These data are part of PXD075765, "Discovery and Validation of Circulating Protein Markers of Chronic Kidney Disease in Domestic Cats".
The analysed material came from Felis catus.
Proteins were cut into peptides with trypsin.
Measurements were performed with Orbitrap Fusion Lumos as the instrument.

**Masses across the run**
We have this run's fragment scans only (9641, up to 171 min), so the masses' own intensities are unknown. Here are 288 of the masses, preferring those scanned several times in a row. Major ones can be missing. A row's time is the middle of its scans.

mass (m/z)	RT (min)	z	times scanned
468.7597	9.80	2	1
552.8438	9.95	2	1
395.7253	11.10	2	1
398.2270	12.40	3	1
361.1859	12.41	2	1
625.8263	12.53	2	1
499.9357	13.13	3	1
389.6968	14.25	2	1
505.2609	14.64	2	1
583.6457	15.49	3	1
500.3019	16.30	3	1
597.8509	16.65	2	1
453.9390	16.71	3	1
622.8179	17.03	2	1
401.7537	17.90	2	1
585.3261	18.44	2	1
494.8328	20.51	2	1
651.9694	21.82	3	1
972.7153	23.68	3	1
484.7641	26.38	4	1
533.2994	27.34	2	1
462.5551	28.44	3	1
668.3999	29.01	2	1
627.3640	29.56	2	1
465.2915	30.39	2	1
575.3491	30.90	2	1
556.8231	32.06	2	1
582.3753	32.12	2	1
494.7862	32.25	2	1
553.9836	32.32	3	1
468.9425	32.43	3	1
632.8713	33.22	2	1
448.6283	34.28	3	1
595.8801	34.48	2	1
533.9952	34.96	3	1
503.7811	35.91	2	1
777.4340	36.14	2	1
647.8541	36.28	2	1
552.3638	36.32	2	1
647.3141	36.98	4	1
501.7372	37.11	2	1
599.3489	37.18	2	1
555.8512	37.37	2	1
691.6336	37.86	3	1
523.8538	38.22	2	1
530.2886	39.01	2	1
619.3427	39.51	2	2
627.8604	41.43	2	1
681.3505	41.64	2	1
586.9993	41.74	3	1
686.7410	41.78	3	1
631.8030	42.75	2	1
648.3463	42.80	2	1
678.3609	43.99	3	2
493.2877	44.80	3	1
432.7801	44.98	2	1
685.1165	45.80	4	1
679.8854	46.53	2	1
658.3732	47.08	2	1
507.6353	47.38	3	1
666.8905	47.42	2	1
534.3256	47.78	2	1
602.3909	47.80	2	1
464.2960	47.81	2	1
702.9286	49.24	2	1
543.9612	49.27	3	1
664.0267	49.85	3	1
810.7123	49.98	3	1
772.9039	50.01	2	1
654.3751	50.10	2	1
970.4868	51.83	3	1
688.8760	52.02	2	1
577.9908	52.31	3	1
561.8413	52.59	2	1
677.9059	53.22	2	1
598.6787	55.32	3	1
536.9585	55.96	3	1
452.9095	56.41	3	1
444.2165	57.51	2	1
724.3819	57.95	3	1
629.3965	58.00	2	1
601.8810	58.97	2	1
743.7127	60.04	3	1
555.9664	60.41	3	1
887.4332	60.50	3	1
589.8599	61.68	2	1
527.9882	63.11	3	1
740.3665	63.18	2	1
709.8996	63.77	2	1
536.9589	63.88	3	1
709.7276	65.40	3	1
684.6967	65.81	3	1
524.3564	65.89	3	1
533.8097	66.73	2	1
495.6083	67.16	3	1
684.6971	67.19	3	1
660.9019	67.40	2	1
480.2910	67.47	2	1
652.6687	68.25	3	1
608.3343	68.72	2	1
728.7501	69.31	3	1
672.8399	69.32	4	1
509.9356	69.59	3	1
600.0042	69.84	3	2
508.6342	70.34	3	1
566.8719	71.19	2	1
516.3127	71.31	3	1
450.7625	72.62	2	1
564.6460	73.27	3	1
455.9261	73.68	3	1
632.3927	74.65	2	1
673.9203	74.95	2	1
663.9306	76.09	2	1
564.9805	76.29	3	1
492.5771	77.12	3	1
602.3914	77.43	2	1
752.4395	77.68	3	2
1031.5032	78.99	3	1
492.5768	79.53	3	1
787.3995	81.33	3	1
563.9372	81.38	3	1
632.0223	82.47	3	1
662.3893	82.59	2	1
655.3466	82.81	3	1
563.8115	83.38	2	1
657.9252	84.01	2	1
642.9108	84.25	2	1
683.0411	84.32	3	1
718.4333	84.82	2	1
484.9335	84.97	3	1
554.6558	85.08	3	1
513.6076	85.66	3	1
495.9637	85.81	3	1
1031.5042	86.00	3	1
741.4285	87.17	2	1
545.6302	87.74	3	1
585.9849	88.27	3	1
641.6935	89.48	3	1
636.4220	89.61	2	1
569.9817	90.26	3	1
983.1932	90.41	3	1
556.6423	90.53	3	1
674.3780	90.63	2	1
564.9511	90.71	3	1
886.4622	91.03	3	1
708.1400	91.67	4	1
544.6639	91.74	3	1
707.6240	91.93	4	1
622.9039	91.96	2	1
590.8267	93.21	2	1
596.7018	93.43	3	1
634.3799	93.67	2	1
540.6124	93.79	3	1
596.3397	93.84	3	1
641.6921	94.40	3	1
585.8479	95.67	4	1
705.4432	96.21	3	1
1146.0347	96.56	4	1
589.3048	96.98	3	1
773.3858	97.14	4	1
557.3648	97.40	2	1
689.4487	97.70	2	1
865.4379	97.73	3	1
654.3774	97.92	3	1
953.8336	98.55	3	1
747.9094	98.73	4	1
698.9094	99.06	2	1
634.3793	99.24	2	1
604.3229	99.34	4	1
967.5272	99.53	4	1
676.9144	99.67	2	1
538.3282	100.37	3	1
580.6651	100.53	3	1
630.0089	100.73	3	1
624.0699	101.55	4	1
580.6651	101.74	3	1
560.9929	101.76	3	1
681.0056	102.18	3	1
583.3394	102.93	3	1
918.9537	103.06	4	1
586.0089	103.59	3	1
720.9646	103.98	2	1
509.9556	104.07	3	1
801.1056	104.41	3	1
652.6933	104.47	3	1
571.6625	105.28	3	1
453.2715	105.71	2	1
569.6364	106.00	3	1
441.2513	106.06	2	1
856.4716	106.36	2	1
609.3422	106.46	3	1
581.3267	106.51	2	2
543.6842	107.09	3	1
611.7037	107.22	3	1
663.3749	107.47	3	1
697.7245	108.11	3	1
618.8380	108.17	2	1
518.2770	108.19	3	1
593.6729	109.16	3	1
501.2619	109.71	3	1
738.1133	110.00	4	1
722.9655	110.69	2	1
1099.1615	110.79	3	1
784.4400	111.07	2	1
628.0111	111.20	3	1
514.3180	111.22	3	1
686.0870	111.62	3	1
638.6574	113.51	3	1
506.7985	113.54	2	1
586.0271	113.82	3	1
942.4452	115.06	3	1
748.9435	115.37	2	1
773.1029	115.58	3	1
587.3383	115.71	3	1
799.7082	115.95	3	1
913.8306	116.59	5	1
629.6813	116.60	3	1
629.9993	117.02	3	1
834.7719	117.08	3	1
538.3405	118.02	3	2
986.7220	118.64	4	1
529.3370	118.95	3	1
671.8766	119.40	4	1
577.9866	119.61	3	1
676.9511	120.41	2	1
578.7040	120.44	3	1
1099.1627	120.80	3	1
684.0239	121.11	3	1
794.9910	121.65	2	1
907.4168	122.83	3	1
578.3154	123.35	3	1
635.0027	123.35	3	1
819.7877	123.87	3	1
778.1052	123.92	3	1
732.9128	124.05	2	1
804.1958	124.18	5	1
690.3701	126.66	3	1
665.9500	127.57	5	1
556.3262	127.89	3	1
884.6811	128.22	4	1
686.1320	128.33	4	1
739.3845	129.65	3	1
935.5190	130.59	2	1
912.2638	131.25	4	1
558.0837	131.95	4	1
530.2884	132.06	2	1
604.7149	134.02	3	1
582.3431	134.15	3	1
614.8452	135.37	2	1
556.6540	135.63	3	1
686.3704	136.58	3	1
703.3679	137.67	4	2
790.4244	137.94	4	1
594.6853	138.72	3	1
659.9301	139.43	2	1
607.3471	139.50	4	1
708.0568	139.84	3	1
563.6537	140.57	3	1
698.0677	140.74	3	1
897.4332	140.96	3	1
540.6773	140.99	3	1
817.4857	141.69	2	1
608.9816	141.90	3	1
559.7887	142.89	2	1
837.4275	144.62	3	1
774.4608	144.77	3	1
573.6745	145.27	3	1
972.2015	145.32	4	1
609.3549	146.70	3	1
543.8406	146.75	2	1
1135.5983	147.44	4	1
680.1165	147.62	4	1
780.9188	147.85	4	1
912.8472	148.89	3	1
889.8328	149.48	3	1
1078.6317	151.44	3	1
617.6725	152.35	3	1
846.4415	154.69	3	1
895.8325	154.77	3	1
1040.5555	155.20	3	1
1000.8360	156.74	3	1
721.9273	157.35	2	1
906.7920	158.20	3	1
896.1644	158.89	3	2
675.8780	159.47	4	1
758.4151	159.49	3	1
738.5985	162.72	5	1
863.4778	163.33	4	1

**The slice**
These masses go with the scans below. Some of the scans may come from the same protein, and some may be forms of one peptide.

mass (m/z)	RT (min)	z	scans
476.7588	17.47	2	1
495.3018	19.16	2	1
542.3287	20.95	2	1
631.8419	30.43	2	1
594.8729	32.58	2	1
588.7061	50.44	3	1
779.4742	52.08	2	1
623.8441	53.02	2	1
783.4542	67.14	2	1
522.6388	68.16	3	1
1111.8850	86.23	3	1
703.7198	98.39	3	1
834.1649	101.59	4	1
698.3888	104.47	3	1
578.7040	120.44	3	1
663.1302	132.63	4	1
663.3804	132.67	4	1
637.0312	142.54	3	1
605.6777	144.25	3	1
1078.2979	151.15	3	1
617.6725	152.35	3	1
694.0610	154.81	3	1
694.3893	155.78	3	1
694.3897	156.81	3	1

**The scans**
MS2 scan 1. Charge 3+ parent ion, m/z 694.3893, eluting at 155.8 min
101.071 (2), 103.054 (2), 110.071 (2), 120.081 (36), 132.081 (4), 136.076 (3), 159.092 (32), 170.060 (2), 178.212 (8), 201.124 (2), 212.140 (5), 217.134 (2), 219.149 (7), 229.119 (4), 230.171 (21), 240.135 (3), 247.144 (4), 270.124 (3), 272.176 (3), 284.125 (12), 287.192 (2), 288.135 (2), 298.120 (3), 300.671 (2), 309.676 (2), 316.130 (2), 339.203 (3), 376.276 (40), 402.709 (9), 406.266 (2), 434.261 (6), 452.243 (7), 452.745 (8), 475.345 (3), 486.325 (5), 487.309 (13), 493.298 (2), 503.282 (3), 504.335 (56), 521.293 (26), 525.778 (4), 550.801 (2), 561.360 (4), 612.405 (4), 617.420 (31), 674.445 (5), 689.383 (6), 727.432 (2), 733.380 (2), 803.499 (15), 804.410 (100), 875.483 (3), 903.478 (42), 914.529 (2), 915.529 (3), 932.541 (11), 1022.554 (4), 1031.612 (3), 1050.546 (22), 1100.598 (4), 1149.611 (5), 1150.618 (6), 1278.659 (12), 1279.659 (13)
Explained peaks: 101.071 imm Q, 120.081 imm F, 159.092 imm W, 201.124 int(VQ(+0.98)-CO), 219.149 int(VF-CO), 229.119 int(VQ(+0.98)), 230.171 cleaved tag, 247.144 int(VF), 284.125 int(PAD), 287.192 b1, 288.135 int(Q(+0.98)W-CO), 316.130 int(Q(+0.98)W), 376.276 y1, 406.266 a2, 434.261 b2, 486.325 y2-H2O, 487.309 y2-NH3, 493.298 a3, 503.282 b3-H2O, 504.335 y2, 521.293 b3, 617.420 y3, 689.383 b5, 803.499 y4, 804.410 b6, 875.483 a7, 903.478 b7, 932.541 y5, 1022.554 a8, 1031.612 y6, 1050.546 b8, 1149.611 b9, 1150.618 b9 iso1, 1278.659 b10, 1279.659 b10 iso1
Assignment: (+229.16)-GFSPADVFVQ(+0.98)WLQK(+229.16)
Confidence: firm, 99%

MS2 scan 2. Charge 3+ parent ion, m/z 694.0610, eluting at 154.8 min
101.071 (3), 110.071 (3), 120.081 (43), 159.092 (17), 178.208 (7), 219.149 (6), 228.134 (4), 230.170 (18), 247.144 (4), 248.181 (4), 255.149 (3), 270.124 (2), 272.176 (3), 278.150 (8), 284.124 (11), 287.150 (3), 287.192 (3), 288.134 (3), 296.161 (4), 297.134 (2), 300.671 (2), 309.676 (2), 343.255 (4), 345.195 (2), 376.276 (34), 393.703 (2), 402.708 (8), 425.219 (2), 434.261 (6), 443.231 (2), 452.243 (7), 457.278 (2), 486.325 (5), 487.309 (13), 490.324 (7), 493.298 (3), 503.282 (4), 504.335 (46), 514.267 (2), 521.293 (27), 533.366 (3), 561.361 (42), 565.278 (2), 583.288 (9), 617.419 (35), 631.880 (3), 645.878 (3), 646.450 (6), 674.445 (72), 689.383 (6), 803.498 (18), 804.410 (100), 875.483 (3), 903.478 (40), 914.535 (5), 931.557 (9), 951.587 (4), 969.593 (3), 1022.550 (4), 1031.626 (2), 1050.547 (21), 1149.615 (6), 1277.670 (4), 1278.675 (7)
Against scan 1, this peptide measures about 0.98 Da lighter. The peaks in common include scan 1's b6, b7, b8, b9, y1, y2, y3 and y4. Shifted by that mass: that scan's b10 to 1277.670, y5 to 931.557.
Explained peaks: 101.071 imm Q, 120.081 imm F, 159.092 imm W, 219.149 int(VF-CO), 228.134 int(VQ), 230.170 cleaved tag, 247.144 int(VF), 284.124 int(PAD), 287.192 b1, 376.276 y1, 434.261 b2, 486.325 y2-H2O, 487.309 y2-NH3, 493.298 a3, 503.282 b3-H2O, 504.335 y2, 521.293 b3, 617.419 y3, 689.383 b5, 803.498 y4, 804.410 b6, 875.483 a7, 903.478 b7, 914.535 y5-NH3, 931.557 y5, 1022.550 a8, 1050.547 b8, 1149.615 b9, 1277.670 b10
Assignment: (+229.16)-GFSPADVFVQWLQK(+229.16)
Confidence: firm, 99%

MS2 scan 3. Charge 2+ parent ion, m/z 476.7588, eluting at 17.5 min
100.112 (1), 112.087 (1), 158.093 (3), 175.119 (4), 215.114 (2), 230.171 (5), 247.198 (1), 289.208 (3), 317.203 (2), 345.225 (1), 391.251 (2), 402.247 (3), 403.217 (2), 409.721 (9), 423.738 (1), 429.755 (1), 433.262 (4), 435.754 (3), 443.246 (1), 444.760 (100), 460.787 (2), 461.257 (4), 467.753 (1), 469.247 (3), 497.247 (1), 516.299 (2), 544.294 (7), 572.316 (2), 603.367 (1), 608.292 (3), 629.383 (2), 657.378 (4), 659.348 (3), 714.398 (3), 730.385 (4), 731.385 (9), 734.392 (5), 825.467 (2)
Explained peaks: 112.087 imm R-NH3, 158.093 y1-NH3, 175.119 y1, 215.114 y2-NH3, 230.171 cleaved tag, 289.208 a1, 317.203 b1, 345.225 y3, 433.262 a3, 443.246 b3-H2O, 444.760 prec-CH4SO++, 461.257 b3, 467.753 prec-H2O++, 544.294 b4-CH4SO, 572.316 y6-CH4SO, 608.292 b4, 657.378 b5-CH4SO, 714.398 b6-CH4SO
Assignment: (+229.16)-SGSM(+15.99)LGR
Confidence: good, 90%

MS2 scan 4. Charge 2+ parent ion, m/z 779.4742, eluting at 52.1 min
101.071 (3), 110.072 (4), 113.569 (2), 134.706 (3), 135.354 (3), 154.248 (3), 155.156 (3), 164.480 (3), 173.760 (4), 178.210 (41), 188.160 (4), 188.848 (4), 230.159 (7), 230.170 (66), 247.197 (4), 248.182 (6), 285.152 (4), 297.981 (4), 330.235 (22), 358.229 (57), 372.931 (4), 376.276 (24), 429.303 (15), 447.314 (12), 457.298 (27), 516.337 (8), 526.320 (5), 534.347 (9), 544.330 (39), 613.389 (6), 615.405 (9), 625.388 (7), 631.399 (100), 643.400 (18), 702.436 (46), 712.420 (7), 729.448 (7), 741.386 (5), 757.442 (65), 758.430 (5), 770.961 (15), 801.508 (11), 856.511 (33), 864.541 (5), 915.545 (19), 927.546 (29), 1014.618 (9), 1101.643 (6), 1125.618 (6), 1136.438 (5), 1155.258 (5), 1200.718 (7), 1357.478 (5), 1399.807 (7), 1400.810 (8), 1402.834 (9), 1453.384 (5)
Explained peaks: 101.071 imm Q, 230.170 cleaved tag, 330.235 a1, 358.229 b1, 376.276 y1, 429.303 a2, 447.314 y2, 457.298 b2, 516.337 a3, 526.320 b3-H2O, 534.347 y3, 544.330 b3, 613.389 y4-H2O, 615.405 a4, 625.388 b4-H2O, 631.399 y4, 643.400 b4, 702.436 y5, 729.448 a5, 757.442 b5, 770.961 prec-NH3++, 801.508 y6, 856.511 b6, 915.545 y7, 927.546 b7, 1014.618 y8, 1101.643 y9, 1200.718 y10
Assignment: (+229.16)-QVSVNVAPSAK(+229.16)
Confidence: firm, 99%

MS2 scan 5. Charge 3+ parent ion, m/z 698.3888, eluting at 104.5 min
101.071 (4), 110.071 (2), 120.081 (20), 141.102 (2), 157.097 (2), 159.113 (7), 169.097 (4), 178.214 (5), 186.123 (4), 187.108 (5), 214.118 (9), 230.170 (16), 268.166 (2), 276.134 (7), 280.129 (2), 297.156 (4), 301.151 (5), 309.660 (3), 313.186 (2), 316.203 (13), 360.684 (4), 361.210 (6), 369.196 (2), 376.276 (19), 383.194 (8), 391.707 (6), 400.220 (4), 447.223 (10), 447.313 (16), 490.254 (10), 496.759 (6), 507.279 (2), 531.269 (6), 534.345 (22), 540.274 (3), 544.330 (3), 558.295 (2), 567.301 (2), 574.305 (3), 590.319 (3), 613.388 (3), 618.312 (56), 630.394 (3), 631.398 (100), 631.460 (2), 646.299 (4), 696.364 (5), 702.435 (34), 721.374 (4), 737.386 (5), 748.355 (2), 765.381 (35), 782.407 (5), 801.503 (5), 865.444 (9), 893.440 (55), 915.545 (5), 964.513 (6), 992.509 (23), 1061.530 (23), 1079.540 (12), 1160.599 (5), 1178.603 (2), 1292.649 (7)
Compared with scan 4, this peptide measures about 535.21 Da heavier. Shared peaks include scan 4's y1, y2, y3, y4, y5, y6 and y7. Shifted by that mass: scan 4's b1 to 893.440 (b5 here), b2 to 992.509 (b6 here), b3 to 1079.540 (b7 here), b4 to 1178.603 (b8 here), b5 to 1292.649 (b9 here).
Explained peaks: 101.071 imm Q, 120.081 imm F, 141.102 int(AP-CO), 159.113 int(VS-CO), 169.097 int(AP), 186.123 int(VN-CO), 187.108 int(VS), 214.118 int(VN), 230.170 cleaved tag, 268.166 int(VAP), 276.134 int(QF), 301.151 int(SVN), 313.186 int(VNV), 316.203 y4++, 361.210 b1, 376.276 y1, 400.220 int(VSVN), 447.313 y2, 490.254 b2, 534.345 y3, 590.319 a3, 613.388 y4-H2O, 618.312 b3, 631.398 y4, 702.435 y5, 737.386 a4, 748.355 b4-NH3, 765.381 b4, 801.503 y6, 865.444 a5, 893.440 b5, 915.545 y7, 964.513 a6, 992.509 b6, 1061.530 b7-H2O, 1079.540 b7, 1160.599 b8-H2O, 1178.603 b8, 1292.649 b9
Assignment: (+229.16)-MEQFQVSVNVAPSAK(+229.16)
Confidence: firm, 99%

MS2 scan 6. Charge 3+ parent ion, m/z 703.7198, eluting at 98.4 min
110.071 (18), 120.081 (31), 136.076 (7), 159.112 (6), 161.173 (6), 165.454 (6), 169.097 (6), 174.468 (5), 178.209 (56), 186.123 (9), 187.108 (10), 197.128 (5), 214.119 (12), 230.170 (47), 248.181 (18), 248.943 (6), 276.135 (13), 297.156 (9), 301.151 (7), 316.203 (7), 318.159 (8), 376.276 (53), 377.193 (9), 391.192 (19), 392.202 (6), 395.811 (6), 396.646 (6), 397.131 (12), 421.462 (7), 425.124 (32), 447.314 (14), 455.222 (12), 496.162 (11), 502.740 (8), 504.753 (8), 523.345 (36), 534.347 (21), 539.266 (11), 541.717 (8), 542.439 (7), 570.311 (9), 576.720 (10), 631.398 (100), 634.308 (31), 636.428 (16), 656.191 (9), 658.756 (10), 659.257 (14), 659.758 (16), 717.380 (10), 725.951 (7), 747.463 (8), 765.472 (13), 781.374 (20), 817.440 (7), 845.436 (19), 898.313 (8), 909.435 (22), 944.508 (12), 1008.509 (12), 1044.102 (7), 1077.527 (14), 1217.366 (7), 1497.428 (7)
Relative to scan 5, the neutral mass is about 15.99 Da heavier. Recurring here: that scan's y1, y2, y3, y4 and y4++. Shifted by that mass: scan 5's b3 to 634.308, b4 to 781.374, b5 to 909.435, b6 to 1008.509.
Explained peaks: 120.081 imm F, 230.170 cleaved tag, 301.151 int(SVN), 316.203 y4++, 376.276 y1, 447.314 y2, 534.347 y3, 570.311 b3-CH4SO, 631.398 y4, 634.308 b3, 717.380 b4-CH4SO, 781.374 b4, 845.436 b5-CH4SO, 909.435 b5, 944.508 b6-CH4SO, 1008.509 b6, 1077.527 b7-H2O
Assignment: (+229.16)-M(+15.99)EQFQVSVNVAPSAK(+229.16)
Confidence: firm, 99%

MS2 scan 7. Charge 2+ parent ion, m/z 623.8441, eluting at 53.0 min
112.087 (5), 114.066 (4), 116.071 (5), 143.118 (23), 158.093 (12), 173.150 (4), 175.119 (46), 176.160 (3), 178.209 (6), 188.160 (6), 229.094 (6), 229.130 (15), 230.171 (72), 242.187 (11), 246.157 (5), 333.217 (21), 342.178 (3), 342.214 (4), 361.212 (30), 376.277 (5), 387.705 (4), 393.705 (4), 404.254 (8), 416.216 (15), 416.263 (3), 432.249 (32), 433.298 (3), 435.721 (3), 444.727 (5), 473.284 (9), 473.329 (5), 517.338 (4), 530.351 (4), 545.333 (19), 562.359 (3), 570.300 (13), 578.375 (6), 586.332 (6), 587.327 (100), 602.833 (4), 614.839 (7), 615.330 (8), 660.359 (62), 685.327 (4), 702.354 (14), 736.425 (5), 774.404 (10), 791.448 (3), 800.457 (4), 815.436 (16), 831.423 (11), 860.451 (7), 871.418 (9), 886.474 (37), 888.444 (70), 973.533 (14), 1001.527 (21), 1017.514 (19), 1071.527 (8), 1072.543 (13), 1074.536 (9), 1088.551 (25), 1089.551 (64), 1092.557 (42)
Explained peaks: 112.087 imm R-NH3, 158.093 y1-NH3, 175.119 y1, 229.094 int(NGG), 229.130 y2-NH3, 230.171 cleaved tag, 246.157 y2, 333.217 a1, 342.178 int(NGGL), 342.214 y3-NH3, 361.212 b1, 404.254 a2, 416.263 y4, 432.249 b2, 473.284 y5, 517.338 a3, 545.333 b3, 570.300 y6-NH3, 587.327 y6, 614.839 prec-H2O++, 615.330 prec-NH3++, 660.359 b4, 685.327 y7-NH3, 702.354 y7, 774.404 b5, 815.436 y8, 831.423 b6, 860.451 a7, 871.418 b7-NH3, 886.474 y9, 888.444 b7, 973.533 a8, 1001.527 b8
Assignment: (+229.16)-MALDNGGLAR
Confidence: firm, 99%

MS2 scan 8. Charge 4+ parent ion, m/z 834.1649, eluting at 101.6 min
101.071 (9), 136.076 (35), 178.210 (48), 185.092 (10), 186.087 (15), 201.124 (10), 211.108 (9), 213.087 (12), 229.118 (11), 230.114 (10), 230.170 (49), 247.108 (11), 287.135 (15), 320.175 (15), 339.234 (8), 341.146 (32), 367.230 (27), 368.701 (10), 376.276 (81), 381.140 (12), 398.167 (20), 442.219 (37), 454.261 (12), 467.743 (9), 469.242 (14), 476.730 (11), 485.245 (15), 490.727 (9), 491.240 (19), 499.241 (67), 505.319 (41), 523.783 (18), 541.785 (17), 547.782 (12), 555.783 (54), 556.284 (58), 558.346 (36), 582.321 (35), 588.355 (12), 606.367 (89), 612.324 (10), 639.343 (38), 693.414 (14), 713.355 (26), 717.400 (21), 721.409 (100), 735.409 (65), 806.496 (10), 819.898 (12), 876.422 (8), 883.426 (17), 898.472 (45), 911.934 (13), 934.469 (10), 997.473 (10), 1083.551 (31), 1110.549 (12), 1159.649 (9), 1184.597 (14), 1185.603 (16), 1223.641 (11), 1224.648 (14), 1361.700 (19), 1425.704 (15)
Explained peaks: 101.071 imm Q, 136.076 imm Y, 185.092 int(DP-CO), 186.087 int(QG), 201.124 int(LS), 211.108 int(VE-H2O), 213.087 int(DP), 229.118 int(VE), 230.170 cleaved tag, 287.135 int(TGQ), 320.175 b4++, 339.234 a1, 341.146 int(PDQ), 367.230 b1, 368.701 b5++, 376.276 y1, 398.167 int(PDQG), 442.219 b6++, 454.261 b2, 490.727 b7-NH3++, 499.241 b7++, 505.319 y2, 555.783 b8++, 556.284 b8++ iso1, 582.321 b3, 588.355 y3-H2O, 606.367 y3, 612.324 b9++, 639.343 b4, 713.355 b11++, 717.400 y4-H2O, 735.409 y4, 883.426 b6, 898.472 y5, 911.934 b15++, 997.473 b7, 1083.551 y7, 1110.549 b8, 1159.649 b9-CH4SO, 1184.597 y8, 1185.603 y8 iso1, 1223.641 b9, 1224.648 b9 iso1, 1361.700 b11-CH4SO, 1425.704 b11
Assignment: (+229.16)-HSQGPM(+15.99)NLLSDPDQGVEVTGQYETEK(+229.16)
Confidence: firm, 99%

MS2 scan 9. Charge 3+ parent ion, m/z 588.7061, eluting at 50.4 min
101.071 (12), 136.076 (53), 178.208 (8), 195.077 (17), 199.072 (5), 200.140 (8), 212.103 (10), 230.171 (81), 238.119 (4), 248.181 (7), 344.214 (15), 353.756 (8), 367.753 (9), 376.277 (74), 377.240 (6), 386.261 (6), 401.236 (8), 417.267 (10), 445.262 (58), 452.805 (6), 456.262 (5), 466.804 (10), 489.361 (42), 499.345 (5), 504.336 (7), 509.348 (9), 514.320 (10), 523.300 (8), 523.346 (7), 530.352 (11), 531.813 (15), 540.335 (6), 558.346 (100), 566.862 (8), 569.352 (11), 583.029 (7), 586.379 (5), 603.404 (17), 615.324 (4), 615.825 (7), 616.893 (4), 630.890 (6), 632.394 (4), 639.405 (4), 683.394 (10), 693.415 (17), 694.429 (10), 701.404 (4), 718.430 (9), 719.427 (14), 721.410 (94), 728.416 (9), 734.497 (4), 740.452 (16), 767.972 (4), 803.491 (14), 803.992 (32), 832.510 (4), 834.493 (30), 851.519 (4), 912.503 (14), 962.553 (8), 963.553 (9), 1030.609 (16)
Explained peaks: 101.071 imm Q, 230.171 cleaved tag, 367.753 b2++, 376.277 y1, 377.240 b1, 466.804 b4++, 504.336 y2, 523.346 b5++, 558.346 b6-NH3++, 566.862 b6++, 583.029 prec-NH3+++, 630.890 b7++, 632.394 y3, 719.427 y4, 734.497 b2, 832.510 y5, 1030.609 y7
Assignment: (+229.16)-FK(+229.16)PTLSQQK(+229.16)
Confidence: firm, 99%

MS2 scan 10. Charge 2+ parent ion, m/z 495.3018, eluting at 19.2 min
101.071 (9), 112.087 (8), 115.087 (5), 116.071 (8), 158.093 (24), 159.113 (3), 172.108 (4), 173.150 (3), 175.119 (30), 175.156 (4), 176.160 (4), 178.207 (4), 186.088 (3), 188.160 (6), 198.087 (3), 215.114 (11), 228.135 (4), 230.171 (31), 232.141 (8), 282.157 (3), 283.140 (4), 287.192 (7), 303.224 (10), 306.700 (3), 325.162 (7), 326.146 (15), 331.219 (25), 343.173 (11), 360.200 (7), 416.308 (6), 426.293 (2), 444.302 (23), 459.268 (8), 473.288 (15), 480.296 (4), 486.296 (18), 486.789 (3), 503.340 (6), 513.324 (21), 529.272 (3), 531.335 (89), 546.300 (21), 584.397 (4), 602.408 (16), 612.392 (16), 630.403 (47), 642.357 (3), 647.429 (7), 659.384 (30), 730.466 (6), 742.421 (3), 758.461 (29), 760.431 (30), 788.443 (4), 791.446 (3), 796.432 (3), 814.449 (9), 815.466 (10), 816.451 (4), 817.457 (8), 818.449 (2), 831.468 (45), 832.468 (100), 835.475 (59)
Explained peaks: 101.071 imm Q, 112.087 imm R-NH3, 158.093 y1-NH3, 175.119 y1, 186.088 int(QG), 215.114 y2-NH3, 228.135 int(VQ), 230.171 cleaved tag, 232.141 y2, 303.224 a1, 331.219 b1, 343.173 y3-NH3, 360.200 y3, 416.308 a2, 426.293 b2-H2O, 444.302 b2, 459.268 y4, 486.296 prec-H2O++, 486.789 prec-NH3++, 503.340 a3, 513.324 b3-H2O, 529.272 y5-NH3, 531.335 b3, 546.300 y5, 602.408 a4, 612.392 b4-H2O, 630.403 b4, 642.357 y6-NH3, 659.384 y6, 730.466 a5, 758.461 b5
Assignment: (+229.16)-TLSVQGR
Confidence: firm, 99%

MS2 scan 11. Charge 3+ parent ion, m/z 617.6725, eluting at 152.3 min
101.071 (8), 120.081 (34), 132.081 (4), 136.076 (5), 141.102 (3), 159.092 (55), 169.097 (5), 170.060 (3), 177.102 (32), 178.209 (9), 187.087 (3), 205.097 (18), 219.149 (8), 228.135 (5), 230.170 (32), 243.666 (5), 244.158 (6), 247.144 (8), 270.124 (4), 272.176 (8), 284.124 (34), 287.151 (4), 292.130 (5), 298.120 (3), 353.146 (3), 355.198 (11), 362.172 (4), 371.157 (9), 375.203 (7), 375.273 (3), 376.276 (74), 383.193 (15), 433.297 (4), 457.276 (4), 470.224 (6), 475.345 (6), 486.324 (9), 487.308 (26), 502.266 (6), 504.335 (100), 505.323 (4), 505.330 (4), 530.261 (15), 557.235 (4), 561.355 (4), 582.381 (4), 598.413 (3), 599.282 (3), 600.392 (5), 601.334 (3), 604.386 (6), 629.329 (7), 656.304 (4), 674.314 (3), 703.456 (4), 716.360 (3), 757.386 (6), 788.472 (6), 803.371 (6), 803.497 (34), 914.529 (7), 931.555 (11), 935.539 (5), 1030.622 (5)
Compared with scan 2, the neutral mass is about 229.17 Da lighter. The peaks in common include scan 2's y1, y2, y4 and y5. Moved by the same mass: scan 2's b2 to 205.097, b3 to 292.130, b7 to 674.314.
Explained peaks: 101.071 imm Q, 120.081 imm F, 141.102 int(PA-CO), 159.092 imm W, 169.097 int(PA), 177.102 a2, 187.087 b2-H2O, 205.097 b2, 219.149 int(VF-CO), 228.135 int(VQ), 230.170 cleaved tag, 244.158 y2-NH3++, 247.144 int(VF), 284.124 int(PAD), 292.130 b3, 362.172 int(DVF), 371.157 int(SPAD), 375.203 int(FVQ), 376.276 y1, 383.193 int(PADV), 486.324 y2-H2O, 487.308 y2-NH3, 504.335 y2, 530.261 int(PADVF), 557.235 b6-H2O, 600.392 y3-NH3, 629.329 int(PADVFV), 656.304 b7-H2O, 674.314 b7, 803.371 b8-H2O, 803.497 y4, 914.529 y5-NH3, 931.555 y5, 1030.622 y6
Assignment: GFSPADVFVQWLQK(+229.16)
Confidence: firm, 99%

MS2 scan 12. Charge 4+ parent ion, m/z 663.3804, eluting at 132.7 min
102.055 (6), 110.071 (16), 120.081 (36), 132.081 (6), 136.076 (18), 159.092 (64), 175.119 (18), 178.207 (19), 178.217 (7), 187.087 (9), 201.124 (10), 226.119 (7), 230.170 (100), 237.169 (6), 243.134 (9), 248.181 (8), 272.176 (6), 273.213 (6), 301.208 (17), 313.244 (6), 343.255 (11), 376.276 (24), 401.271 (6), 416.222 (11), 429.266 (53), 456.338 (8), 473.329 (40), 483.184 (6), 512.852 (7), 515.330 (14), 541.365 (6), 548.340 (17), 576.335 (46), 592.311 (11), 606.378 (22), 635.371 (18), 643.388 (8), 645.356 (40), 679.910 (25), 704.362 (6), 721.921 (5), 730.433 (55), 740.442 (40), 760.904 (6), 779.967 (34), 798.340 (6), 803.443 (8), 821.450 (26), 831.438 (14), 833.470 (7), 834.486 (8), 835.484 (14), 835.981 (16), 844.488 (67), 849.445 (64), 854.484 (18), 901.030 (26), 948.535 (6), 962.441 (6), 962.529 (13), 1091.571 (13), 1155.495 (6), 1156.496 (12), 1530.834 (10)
Explained peaks: 102.055 imm E, 120.081 imm F, 159.092 imm W, 175.119 y1, 201.124 int(VT), 226.119 int(PQ), 230.170 cleaved tag, 243.134 int(IE), 273.213 a1, 301.208 b1, 401.271 a2, 429.266 b2, 515.330 y4, 548.340 a3, 576.335 b3, 606.378 y8++, 643.388 y5, 645.356 b4-H2O, 679.910 y9++, 721.921 y10-NH3++, 730.433 y10++, 740.442 y6, 779.967 y11++, 821.450 a5, 831.438 b5-H2O, 835.484 y12-H2O++, 835.981 y12-NH3++, 844.488 y12++, 849.445 b5, 854.484 y7, 901.030 y13++, 962.529 b6, 1091.571 b7
Assignment: (+229.16)-AQFSWIEVTFK(+229.16)NPQLQVR via the M+1 peak
Confidence: firm, 99%

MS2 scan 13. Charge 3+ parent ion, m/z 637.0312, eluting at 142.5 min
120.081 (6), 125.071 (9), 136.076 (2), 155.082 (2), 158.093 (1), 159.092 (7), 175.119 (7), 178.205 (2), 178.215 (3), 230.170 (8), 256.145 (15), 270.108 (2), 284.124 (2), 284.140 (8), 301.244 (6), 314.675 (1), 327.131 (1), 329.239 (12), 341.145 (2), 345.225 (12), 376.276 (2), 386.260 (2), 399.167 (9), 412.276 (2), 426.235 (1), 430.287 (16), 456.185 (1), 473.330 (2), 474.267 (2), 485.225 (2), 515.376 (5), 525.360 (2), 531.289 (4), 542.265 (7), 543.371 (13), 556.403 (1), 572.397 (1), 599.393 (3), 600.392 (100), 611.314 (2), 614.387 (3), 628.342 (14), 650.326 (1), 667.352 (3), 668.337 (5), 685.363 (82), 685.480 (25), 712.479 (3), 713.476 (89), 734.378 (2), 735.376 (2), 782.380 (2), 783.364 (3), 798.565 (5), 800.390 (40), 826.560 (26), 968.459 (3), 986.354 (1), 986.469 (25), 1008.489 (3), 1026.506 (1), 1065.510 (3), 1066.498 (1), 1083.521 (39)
Explained peaks: 155.082 int(GP), 158.093 y1-NH3, 159.092 imm W, 175.119 y1, 230.170 cleaved tag, 256.145 int(PW-CO), 270.108 int(DGP), 284.124 int(PGE), 284.140 int(PW), 301.244 a1, 314.675 y6++, 327.131 int(DGPG), 329.239 b1, 341.145 int(GPGE), 345.225 y3, 399.167 int(PWD), 412.276 b2-H2O, 430.287 b2, 456.185 int(PWDG), 474.267 y4, 485.225 y9-NH3++, 515.376 a3, 525.360 b3-H2O, 531.289 y5, 542.265 y10++, 543.371 b3, 572.397 a4, 600.392 b4, 611.314 y6-NH3, 628.342 y6, 667.352 y7-H2O, 668.337 y7-NH3, 685.363 y7, 685.480 a5, 713.476 b5, 782.380 y8-H2O, 783.364 y8-NH3, 798.565 a6, 800.390 y8, 826.560 b6, 968.459 y9-H2O, 986.469 y9, 1065.510 y10-H2O, 1066.498 y10-NH3, 1083.521 y10
Assignment: (+229.16)-VTIGLLPWDGPGEGLR
Confidence: firm, 99%

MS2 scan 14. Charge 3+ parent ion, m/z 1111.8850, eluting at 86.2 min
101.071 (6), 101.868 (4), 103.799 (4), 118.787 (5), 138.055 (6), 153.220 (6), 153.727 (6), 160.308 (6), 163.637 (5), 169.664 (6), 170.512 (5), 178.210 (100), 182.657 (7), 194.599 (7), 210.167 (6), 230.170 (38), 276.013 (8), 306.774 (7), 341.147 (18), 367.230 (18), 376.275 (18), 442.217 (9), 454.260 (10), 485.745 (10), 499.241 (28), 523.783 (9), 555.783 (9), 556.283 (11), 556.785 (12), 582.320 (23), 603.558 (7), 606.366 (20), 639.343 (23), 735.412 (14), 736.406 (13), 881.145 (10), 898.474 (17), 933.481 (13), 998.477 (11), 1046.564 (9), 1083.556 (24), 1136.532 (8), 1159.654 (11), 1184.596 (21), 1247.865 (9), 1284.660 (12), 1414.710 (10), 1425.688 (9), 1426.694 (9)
The same neutral mass as scan 8, in a different charge state, but 15 min earlier. Recurring here: scan 8's b8++, b11, y1, y3, y4, y5, y7 and y8.
Explained peaks: 101.071 imm Q, 230.170 cleaved tag, 341.147 int(PDQ), 367.230 b1, 376.275 y1, 442.217 b6++, 454.260 b2, 499.241 b7++, 555.783 b8++, 556.283 b8++ iso1, 556.785 b8++ iso2, 582.320 b3, 606.366 y3, 639.343 b4, 735.412 y4, 898.474 y5, 933.481 b7-CH4SO, 1046.564 b8-CH4SO, 1083.556 y7, 1184.596 y8, 1425.688 b11, 1426.694 b11 iso1
Assignment: (+229.16)-HSQGPM(+15.99)NLLSDPDQGVEVTGQYETEK(+229.16)
Confidence: firm, 99%

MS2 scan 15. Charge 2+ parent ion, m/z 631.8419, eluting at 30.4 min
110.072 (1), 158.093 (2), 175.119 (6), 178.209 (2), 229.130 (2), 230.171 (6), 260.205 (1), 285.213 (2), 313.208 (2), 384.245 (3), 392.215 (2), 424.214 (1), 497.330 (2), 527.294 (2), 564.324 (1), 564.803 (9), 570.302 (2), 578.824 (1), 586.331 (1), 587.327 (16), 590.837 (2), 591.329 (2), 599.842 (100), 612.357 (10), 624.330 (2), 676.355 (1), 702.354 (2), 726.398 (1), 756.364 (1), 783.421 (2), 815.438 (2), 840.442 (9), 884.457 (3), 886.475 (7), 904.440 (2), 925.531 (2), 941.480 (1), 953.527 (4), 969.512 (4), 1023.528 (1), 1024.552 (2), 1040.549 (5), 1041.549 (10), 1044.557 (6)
Relative to scan 7, the neutral mass is about 16.00 Da heavier. Shared peaks include that scan's y1, y6, y7, y8 and y9. Shifted by that mass: scan 7's b4 to 676.355, b7 to 904.440.
Explained peaks: 158.093 y1-NH3, 175.119 y1, 229.130 y2-NH3, 230.171 cleaved tag, 384.245 b2-CH4SO, 497.330 b3-CH4SO, 570.302 y6-NH3, 587.327 y6, 599.842 prec-CH4SO++, 612.357 b4-CH4SO, 676.355 b4, 702.354 y7, 726.398 b5-CH4SO, 783.421 b6-CH4SO, 815.438 y8, 840.442 b7-CH4SO, 886.475 y9, 904.440 b7, 953.527 b8-CH4SO
Assignment: (+229.16)-M(+15.99)ALDNGGLAR
Confidence: firm, 99%

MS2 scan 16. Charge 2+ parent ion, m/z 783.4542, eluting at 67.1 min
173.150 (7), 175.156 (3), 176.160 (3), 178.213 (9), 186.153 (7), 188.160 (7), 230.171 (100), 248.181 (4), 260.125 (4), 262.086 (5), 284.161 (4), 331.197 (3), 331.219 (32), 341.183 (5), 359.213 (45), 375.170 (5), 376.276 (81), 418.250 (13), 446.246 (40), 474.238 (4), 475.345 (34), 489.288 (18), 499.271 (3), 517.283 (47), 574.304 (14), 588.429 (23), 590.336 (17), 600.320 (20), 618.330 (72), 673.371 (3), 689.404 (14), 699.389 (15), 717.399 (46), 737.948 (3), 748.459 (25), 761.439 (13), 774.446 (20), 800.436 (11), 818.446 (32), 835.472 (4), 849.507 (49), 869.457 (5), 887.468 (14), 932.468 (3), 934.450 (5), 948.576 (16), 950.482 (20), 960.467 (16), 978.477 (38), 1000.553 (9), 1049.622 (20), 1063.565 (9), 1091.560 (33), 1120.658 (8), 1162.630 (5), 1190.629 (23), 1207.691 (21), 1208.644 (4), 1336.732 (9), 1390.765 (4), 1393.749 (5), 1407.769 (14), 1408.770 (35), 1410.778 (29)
Explained peaks: 230.171 cleaved tag, 260.125 int(SAT), 262.086 int(TC(+57.02)), 331.219 a1, 359.213 b1, 375.170 int(TC(+57.02)L), 376.276 y1, 418.250 a2, 446.246 b2, 474.238 int(VTC(+57.02)L), 475.345 y2, 489.288 a3, 499.271 b3-H2O, 517.283 b3, 588.429 y3, 590.336 a4, 600.320 b4-H2O, 618.330 b4, 689.404 a5, 699.389 b5-H2O, 717.399 b5, 748.459 y4, 774.446 prec-H2O++, 800.436 b6-H2O, 818.446 b6, 849.507 y5, 948.576 y6, 950.482 a7, 960.467 b7-H2O, 978.477 b7, 1049.622 y7, 1063.565 a8, 1091.560 b8, 1120.658 y8, 1162.630 a9, 1190.629 b9, 1207.691 y9
Assignment: (+229.16)-ESATVTC(+57.02)LVK(+229.16)
Confidence: firm, 99%

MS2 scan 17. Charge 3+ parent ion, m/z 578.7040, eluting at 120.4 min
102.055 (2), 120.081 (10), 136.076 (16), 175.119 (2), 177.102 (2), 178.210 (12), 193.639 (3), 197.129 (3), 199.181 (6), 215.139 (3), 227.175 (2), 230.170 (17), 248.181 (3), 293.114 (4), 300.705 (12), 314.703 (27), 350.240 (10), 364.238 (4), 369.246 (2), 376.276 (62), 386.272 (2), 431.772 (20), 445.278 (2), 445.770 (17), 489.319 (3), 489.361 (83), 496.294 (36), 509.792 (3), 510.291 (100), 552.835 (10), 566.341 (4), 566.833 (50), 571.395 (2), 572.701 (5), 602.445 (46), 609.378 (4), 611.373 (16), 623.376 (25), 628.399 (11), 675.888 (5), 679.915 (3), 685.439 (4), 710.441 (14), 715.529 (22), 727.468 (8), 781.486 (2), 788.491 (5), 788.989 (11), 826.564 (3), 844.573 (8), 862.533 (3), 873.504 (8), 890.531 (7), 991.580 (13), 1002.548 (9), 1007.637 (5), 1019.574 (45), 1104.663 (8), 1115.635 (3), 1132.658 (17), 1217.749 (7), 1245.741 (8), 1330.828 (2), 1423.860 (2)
Explained peaks: 102.055 imm E, 136.076 imm Y, 193.639 b1++, 199.181 int(LL-CO), 227.175 int(LL), 230.170 cleaved tag, 293.114 int(YE), 314.703 b3++, 364.238 b4++, 376.276 y1, 386.272 b1, 445.770 b5++, 489.361 y2, 510.291 b6++, 566.833 b7++, 572.701 prec-H2O+++, 602.445 y3, 609.378 y8-H2O++, 611.373 b3-NH3, 623.376 b8++, 628.399 b3, 679.915 b9++, 710.441 b4-NH3, 715.529 y4, 727.468 b4, 826.564 y5-H2O, 844.573 y5, 862.533 a5, 873.504 b5-NH3, 890.531 b5, 991.580 a6, 1002.548 b6-NH3, 1007.637 y6, 1019.574 b6, 1104.663 a7, 1115.635 b7-NH3, 1132.658 b7, 1217.749 a8, 1245.741 b8, 1330.828 y9-H2O
Assignment: (+229.16)-RLEVYELLLK(+229.16)
Confidence: firm, 99%

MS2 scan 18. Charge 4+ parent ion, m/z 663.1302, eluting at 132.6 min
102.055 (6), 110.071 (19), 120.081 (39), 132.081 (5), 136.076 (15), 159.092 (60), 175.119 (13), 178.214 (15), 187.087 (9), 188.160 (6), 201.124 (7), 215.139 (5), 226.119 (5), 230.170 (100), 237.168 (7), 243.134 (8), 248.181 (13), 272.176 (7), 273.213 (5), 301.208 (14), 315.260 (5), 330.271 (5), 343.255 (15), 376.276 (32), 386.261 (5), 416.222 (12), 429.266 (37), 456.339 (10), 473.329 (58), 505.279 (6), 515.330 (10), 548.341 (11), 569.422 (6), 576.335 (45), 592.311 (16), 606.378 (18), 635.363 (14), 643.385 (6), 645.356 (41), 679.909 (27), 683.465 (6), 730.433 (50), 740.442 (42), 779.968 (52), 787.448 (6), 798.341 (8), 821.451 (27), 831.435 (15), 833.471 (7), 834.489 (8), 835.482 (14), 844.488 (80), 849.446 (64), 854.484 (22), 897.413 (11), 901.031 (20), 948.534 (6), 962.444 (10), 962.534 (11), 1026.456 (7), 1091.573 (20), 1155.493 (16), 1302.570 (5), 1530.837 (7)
Explained peaks: 102.055 imm E, 120.081 imm F, 159.092 imm W, 175.119 y1, 201.124 int(VT), 215.139 int(IE-CO), 226.119 int(PQ), 230.170 cleaved tag, 243.134 int(IE), 273.213 a1, 301.208 b1, 429.266 b2, 515.330 y4, 548.341 a3, 576.335 b3, 606.378 y8++, 643.385 y5, 645.356 b4-H2O, 679.909 y9++, 730.433 y10++, 740.442 y6, 779.968 y11++, 821.451 a5, 831.435 b5-H2O, 835.482 y12-H2O++, 844.488 y12++, 849.446 b5, 854.484 y7, 901.031 y13++, 962.534 b6, 1091.573 b7
Assignment: (+229.16)-AQFSWIEVTFK(+229.16)NPQLQVR
Confidence: firm, 99%

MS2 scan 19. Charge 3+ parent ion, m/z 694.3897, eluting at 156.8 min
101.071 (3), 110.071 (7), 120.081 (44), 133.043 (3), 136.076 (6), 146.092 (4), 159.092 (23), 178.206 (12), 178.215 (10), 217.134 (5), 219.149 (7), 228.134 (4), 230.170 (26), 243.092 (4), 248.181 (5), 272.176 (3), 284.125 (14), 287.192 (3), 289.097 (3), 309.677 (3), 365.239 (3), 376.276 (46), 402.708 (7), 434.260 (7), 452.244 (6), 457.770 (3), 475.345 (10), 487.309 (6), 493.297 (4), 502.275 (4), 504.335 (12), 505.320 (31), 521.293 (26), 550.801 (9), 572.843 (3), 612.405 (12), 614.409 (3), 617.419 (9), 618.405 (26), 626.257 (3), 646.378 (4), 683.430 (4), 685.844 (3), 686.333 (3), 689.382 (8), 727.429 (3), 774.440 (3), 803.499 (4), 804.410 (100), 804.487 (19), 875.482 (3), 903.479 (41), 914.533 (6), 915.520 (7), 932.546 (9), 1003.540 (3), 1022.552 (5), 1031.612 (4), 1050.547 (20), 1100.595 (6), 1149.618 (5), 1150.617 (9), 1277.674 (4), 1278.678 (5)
Same precursor as scan 1. A modification may sit on another residue here, which would move the fragments between the two sites. Recurring here: that scan's b5, b6, b7, b8, b9, y1, y5 and y6.
Explained peaks: 101.071 imm Q, 120.081 imm F, 159.092 imm W, 228.134 int(VQ), 230.170 cleaved tag, 284.125 int(PAD), 287.192 b1, 376.276 y1, 434.260 b2, 487.309 y2-H2O, 493.297 a3, 505.320 y2, 521.293 b3, 618.405 y3, 689.382 b5, 804.410 b6, 804.487 y4, 875.482 a7, 903.479 b7, 915.520 y5-NH3, 932.546 y5, 1022.552 a8, 1031.612 y6, 1050.547 b8, 1149.618 b9, 1277.674 b10, 1278.678 b10 iso1
Assignment: (+229.16)-GFSPADVFVQWLQ(+0.98)K(+229.16)
Confidence: good, 95%

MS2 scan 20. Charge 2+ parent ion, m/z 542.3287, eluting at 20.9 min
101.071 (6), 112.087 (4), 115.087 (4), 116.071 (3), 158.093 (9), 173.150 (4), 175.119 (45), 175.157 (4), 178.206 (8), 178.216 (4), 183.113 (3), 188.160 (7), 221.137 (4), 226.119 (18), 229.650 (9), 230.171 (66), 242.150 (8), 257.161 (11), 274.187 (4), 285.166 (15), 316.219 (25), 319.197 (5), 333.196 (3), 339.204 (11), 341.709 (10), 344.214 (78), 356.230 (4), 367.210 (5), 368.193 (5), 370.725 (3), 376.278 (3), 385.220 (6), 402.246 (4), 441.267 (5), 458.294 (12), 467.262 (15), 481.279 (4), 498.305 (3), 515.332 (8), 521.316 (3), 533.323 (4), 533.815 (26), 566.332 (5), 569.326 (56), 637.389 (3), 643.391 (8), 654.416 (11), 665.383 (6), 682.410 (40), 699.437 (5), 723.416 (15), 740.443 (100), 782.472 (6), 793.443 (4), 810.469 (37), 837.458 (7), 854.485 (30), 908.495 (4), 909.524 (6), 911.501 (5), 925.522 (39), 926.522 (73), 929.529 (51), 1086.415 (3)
Relative to scan 18, the neutral mass is about 1565.85 Da lighter. Shared peaks include that scan's y1, y4, y5 and y6.
Explained peaks: 101.071 imm Q, 112.087 imm R-NH3, 158.093 y1-NH3, 175.119 y1, 226.119 int(PQ), 230.171 cleaved tag, 242.150 int(QL), 257.161 y2-NH3, 274.187 y2, 316.219 a1, 339.204 int(PQL), 344.214 b1, 370.725 y6++, 385.220 y3-NH3, 402.246 y3, 441.267 b2, 467.262 int(PQLQ), 498.305 y4-NH3, 515.332 y4, 533.323 prec-H2O++, 533.815 prec-NH3++, 566.332 int(PQLQV), 569.326 b3, 643.391 y5, 654.416 a4, 665.383 b4-NH3, 682.410 b4, 723.416 y6-NH3, 740.443 y6, 782.472 a5, 793.443 b5-NH3, 810.469 b5
Assignment: (+229.16)-NPQLQVR
Confidence: firm, 99%

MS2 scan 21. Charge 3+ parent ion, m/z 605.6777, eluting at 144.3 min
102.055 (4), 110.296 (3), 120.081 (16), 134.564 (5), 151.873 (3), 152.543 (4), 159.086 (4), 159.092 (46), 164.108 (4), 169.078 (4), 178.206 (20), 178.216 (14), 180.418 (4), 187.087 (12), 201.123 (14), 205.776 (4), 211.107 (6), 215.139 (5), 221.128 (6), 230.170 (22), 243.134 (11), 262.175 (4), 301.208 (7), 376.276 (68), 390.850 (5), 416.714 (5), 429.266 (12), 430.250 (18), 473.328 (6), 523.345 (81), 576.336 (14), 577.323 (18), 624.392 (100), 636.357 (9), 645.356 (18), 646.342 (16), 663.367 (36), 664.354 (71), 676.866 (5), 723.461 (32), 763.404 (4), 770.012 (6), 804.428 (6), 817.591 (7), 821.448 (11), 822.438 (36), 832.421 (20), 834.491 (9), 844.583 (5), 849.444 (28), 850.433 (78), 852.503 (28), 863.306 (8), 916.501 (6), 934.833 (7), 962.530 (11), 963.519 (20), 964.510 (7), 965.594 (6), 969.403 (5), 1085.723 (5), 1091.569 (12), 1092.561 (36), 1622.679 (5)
Explained peaks: 102.055 imm E, 120.081 imm F, 159.092 imm W, 201.123 int(VT), 215.139 int(IE-CO), 230.170 cleaved tag, 243.134 int(IE), 262.175 y2++, 301.208 b1, 376.276 y1, 430.250 b2, 523.345 y2, 576.336 y7++, 577.323 b3, 624.392 y3, 636.357 a4, 646.342 b4-H2O, 664.354 b4, 723.461 y4, 822.438 a5, 832.421 b5-H2O, 834.491 y5-H2O, 850.433 b5, 852.503 y5, 963.519 b6, 965.594 y6, 1092.561 b7
Assignment: (+229.16)-AQ(+0.98)FSWIEVTFK(+229.16)
Confidence: fair, 80%
Next best: something else [speculative, 20%]

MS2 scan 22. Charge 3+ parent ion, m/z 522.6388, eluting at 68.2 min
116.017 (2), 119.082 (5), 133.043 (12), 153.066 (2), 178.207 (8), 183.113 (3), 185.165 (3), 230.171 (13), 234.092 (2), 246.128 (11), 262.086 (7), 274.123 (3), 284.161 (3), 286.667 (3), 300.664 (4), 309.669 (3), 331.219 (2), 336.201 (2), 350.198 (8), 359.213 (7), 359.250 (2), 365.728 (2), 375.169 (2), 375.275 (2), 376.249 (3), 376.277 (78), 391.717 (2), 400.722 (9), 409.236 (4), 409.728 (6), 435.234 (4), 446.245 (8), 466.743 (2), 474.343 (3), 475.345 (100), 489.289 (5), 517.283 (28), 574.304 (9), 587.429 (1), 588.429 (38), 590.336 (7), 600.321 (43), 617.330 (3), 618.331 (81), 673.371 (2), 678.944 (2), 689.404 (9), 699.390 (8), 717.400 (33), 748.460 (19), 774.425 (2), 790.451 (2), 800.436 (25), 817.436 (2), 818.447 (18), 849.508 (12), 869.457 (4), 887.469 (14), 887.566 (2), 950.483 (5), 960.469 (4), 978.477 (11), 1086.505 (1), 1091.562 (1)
The same neutral mass as scan 16, in a different charge state. Recurring here: scan 16's b6, b7, b8, y1, y2, y3, y4 and y5.
Explained peaks: 133.043 imm C(cam), 230.171 cleaved tag, 234.092 int(TC(+57.02)-CO), 246.128 int(C(+57.02)L-CO), 262.086 int(TC(+57.02)), 274.123 int(C(+57.02)L), 331.219 a1, 359.213 b1, 359.250 y1-NH3, 375.169 int(TC(+57.02)L), 376.277 y1, 446.245 b2, 475.345 y2, 489.289 a3, 517.283 b3, 588.429 y3, 590.336 a4, 600.321 b4-H2O, 618.331 b4, 689.404 a5, 699.390 b5-H2O, 717.400 b5, 748.460 y4, 790.451 a6, 800.436 b6-H2O, 818.447 b6, 849.508 y5, 950.483 a7, 960.469 b7-H2O, 978.477 b7, 1091.562 b8
Assignment: (+229.16)-ESATVTC(+57.02)LVK(+229.16)
Confidence: firm, 99%

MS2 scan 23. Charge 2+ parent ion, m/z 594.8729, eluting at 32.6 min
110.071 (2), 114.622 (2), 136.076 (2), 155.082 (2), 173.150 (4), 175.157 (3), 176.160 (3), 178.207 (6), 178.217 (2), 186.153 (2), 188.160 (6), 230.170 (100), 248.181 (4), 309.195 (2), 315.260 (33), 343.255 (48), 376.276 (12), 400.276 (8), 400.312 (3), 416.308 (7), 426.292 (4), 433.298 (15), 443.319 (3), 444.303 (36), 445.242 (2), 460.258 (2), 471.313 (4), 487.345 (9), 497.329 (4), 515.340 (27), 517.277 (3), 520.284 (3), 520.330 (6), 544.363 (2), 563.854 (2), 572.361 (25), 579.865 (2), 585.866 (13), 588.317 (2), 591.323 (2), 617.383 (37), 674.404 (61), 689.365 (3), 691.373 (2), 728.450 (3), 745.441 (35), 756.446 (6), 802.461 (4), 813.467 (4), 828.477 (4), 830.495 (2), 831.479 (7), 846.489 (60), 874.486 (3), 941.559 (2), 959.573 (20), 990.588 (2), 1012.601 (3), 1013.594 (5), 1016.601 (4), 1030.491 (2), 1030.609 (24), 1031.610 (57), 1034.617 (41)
Explained peaks: 155.082 int(GP), 230.170 cleaved tag, 309.195 y4++, 315.260 a1, 343.255 b1, 376.276 y1, 416.308 a2, 426.292 b2-H2O, 433.298 y2, 444.303 b2, 487.345 a3, 497.329 b3-H2O, 515.340 b3, 520.330 y3, 544.363 a4, 572.361 b4, 585.866 prec-H2O++, 617.383 y4, 674.404 y5, 728.450 a6, 745.441 y6, 756.446 b6, 813.467 b7, 828.477 y7-H2O, 846.489 y7
Assignment: (+229.16)-LTAGPSGK(+229.16)
Confidence: firm, 99%

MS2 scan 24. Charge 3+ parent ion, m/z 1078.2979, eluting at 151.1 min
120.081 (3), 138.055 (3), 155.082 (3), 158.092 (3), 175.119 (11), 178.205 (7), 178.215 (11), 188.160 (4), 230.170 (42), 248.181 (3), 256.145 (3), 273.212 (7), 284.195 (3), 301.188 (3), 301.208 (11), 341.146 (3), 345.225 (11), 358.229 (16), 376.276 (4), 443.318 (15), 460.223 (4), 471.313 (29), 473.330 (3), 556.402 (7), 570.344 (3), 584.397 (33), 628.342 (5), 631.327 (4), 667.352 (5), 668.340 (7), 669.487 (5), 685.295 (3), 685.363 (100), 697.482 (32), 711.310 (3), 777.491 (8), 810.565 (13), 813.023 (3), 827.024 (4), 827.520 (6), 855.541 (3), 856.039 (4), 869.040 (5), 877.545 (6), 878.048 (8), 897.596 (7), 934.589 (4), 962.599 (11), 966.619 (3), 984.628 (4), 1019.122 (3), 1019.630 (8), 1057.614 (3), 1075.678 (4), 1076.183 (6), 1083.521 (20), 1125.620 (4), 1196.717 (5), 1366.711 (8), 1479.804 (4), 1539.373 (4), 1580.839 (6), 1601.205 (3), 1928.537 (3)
Compared with scan 13, this peptide measures about 1323.80 Da heavier. The peaks in common include scan 13's y1, y3, y6, y7 and y10.
Explained peaks: 155.082 int(GP), 158.092 y1-NH3, 175.119 y1, 230.170 cleaved tag, 273.212 a1, 284.195 int(GLL), 301.208 b1, 341.146 int(GPGE), 345.225 y3, 358.229 b2, 443.318 a3, 471.313 b3, 556.402 a4, 570.344 int(PDK(+229.16)), 584.397 b4, 628.342 y6, 667.352 y7-H2O, 668.340 y7-NH3, 669.487 a5, 685.363 y7, 697.482 b5, 777.491 b11++, 810.565 b6, 827.024 b12++, 827.520 b12++ iso1, 869.040 b13-NH3++, 877.545 b13++, 878.048 b13++ iso1, 897.596 b7, 962.599 b15++, 966.619 b8-H2O, 984.628 b8, 1075.678 b17++, 1076.183 b17++ iso1, 1083.521 y10, 1196.717 b10, 1366.711 y13, 1479.804 y14, 1580.839 y15
Assignment: (+229.16)-AGLLLLSSPDK(+229.16)VTIGLLPWDGPGEGLR
Confidence: firm, 99%

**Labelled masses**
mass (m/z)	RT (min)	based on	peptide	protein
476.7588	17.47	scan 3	(+229.16)-SGSM(+15.99)LGR	ITIH4
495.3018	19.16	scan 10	(+229.16)-TLSVQGR	ITIH4
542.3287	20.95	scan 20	(+229.16)-NPQLQVR	ITIH4
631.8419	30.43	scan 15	(+229.16)-M(+15.99)ALDNGGLAR	ITIH4
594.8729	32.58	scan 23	(+229.16)-LTAGPSGK(+229.16)	ITIH4
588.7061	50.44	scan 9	(+229.16)-FK(+229.16)PTLSQQK(+229.16)	ITIH4
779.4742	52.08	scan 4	(+229.16)-QVSVNVAPSAK(+229.16)	ITIH4
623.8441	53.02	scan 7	(+229.16)-MALDNGGLAR	ITIH4
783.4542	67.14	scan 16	(+229.16)-ESATVTC(+57.02)LVK(+229.16)	Ig-like domain-containing protein (A0ABI7X151)
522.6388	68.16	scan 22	(+229.16)-ESATVTC(+57.02)LVK(+229.16)	Ig-like domain-containing protein (A0ABI7X151)
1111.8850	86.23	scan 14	(+229.16)-HSQGPM(+15.99)NLLSDPDQGVEVTGQYETEK(+229.16)	ITIH4
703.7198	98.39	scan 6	(+229.16)-M(+15.99)EQFQVSVNVAPSAK(+229.16)	ITIH4
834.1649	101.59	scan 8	(+229.16)-HSQGPM(+15.99)NLLSDPDQGVEVTGQYETEK(+229.16)	ITIH4
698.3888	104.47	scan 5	(+229.16)-MEQFQVSVNVAPSAK(+229.16)	ITIH4
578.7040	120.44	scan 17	(+229.16)-RLEVYELLLK(+229.16)	ITIH4
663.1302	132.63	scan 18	(+229.16)-AQFSWIEVTFK(+229.16)NPQLQVR	ITIH4
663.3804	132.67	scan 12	(+229.16)-AQFSWIEVTFK(+229.16)NPQLQVR via the M+1 peak	ITIH4
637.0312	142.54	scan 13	(+229.16)-VTIGLLPWDGPGEGLR	ITIH4
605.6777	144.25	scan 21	(+229.16)-AQ(+0.98)FSWIEVTFK(+229.16) (uncertain)	ITIH4, if the peptide is right
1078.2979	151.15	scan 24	(+229.16)-AGLLLLSSPDK(+229.16)VTIGLLPWDGPGEGLR	ITIH4
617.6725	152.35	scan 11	GFSPADVFVQWLQK(+229.16)	Ig-like domain-containing protein (A0ABI7X151)
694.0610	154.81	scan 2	(+229.16)-GFSPADVFVQWLQK(+229.16)	Ig-like domain-containing protein (A0ABI7X151)
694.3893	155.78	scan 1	(+229.16)-GFSPADVFVQ(+0.98)WLQK(+229.16)	Ig-like domain-containing protein (A0ABI7X151)
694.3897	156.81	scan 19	(+229.16)-GFSPADVFVQWLQ(+0.98)K(+229.16)	Ig-like domain-containing protein (A0ABI7X151)

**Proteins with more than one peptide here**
- Scans 1, 2, 11, 16, 19 and 22: 2 peptides of Ig-like domain-containing protein (A0ABI7X151). These scans cover residues 7-30 of its 115 residues.
- Scans 3, 4, 5, 6, 7, 8, 9, 10, 12, 13, 14, 15, 17, 18, 20, 23 and 24: 13 peptides of Inter-alpha-trypsin inhibitor heavy chain 4 (ITIH4, A0ABI7XZM6). These scans cover residues 180-194, 208-217, 270-278, 336-342, 483-492, 691-698, 810-853, 890-916 and 954-960 of its 988 residues. Scan 21 may belong here too.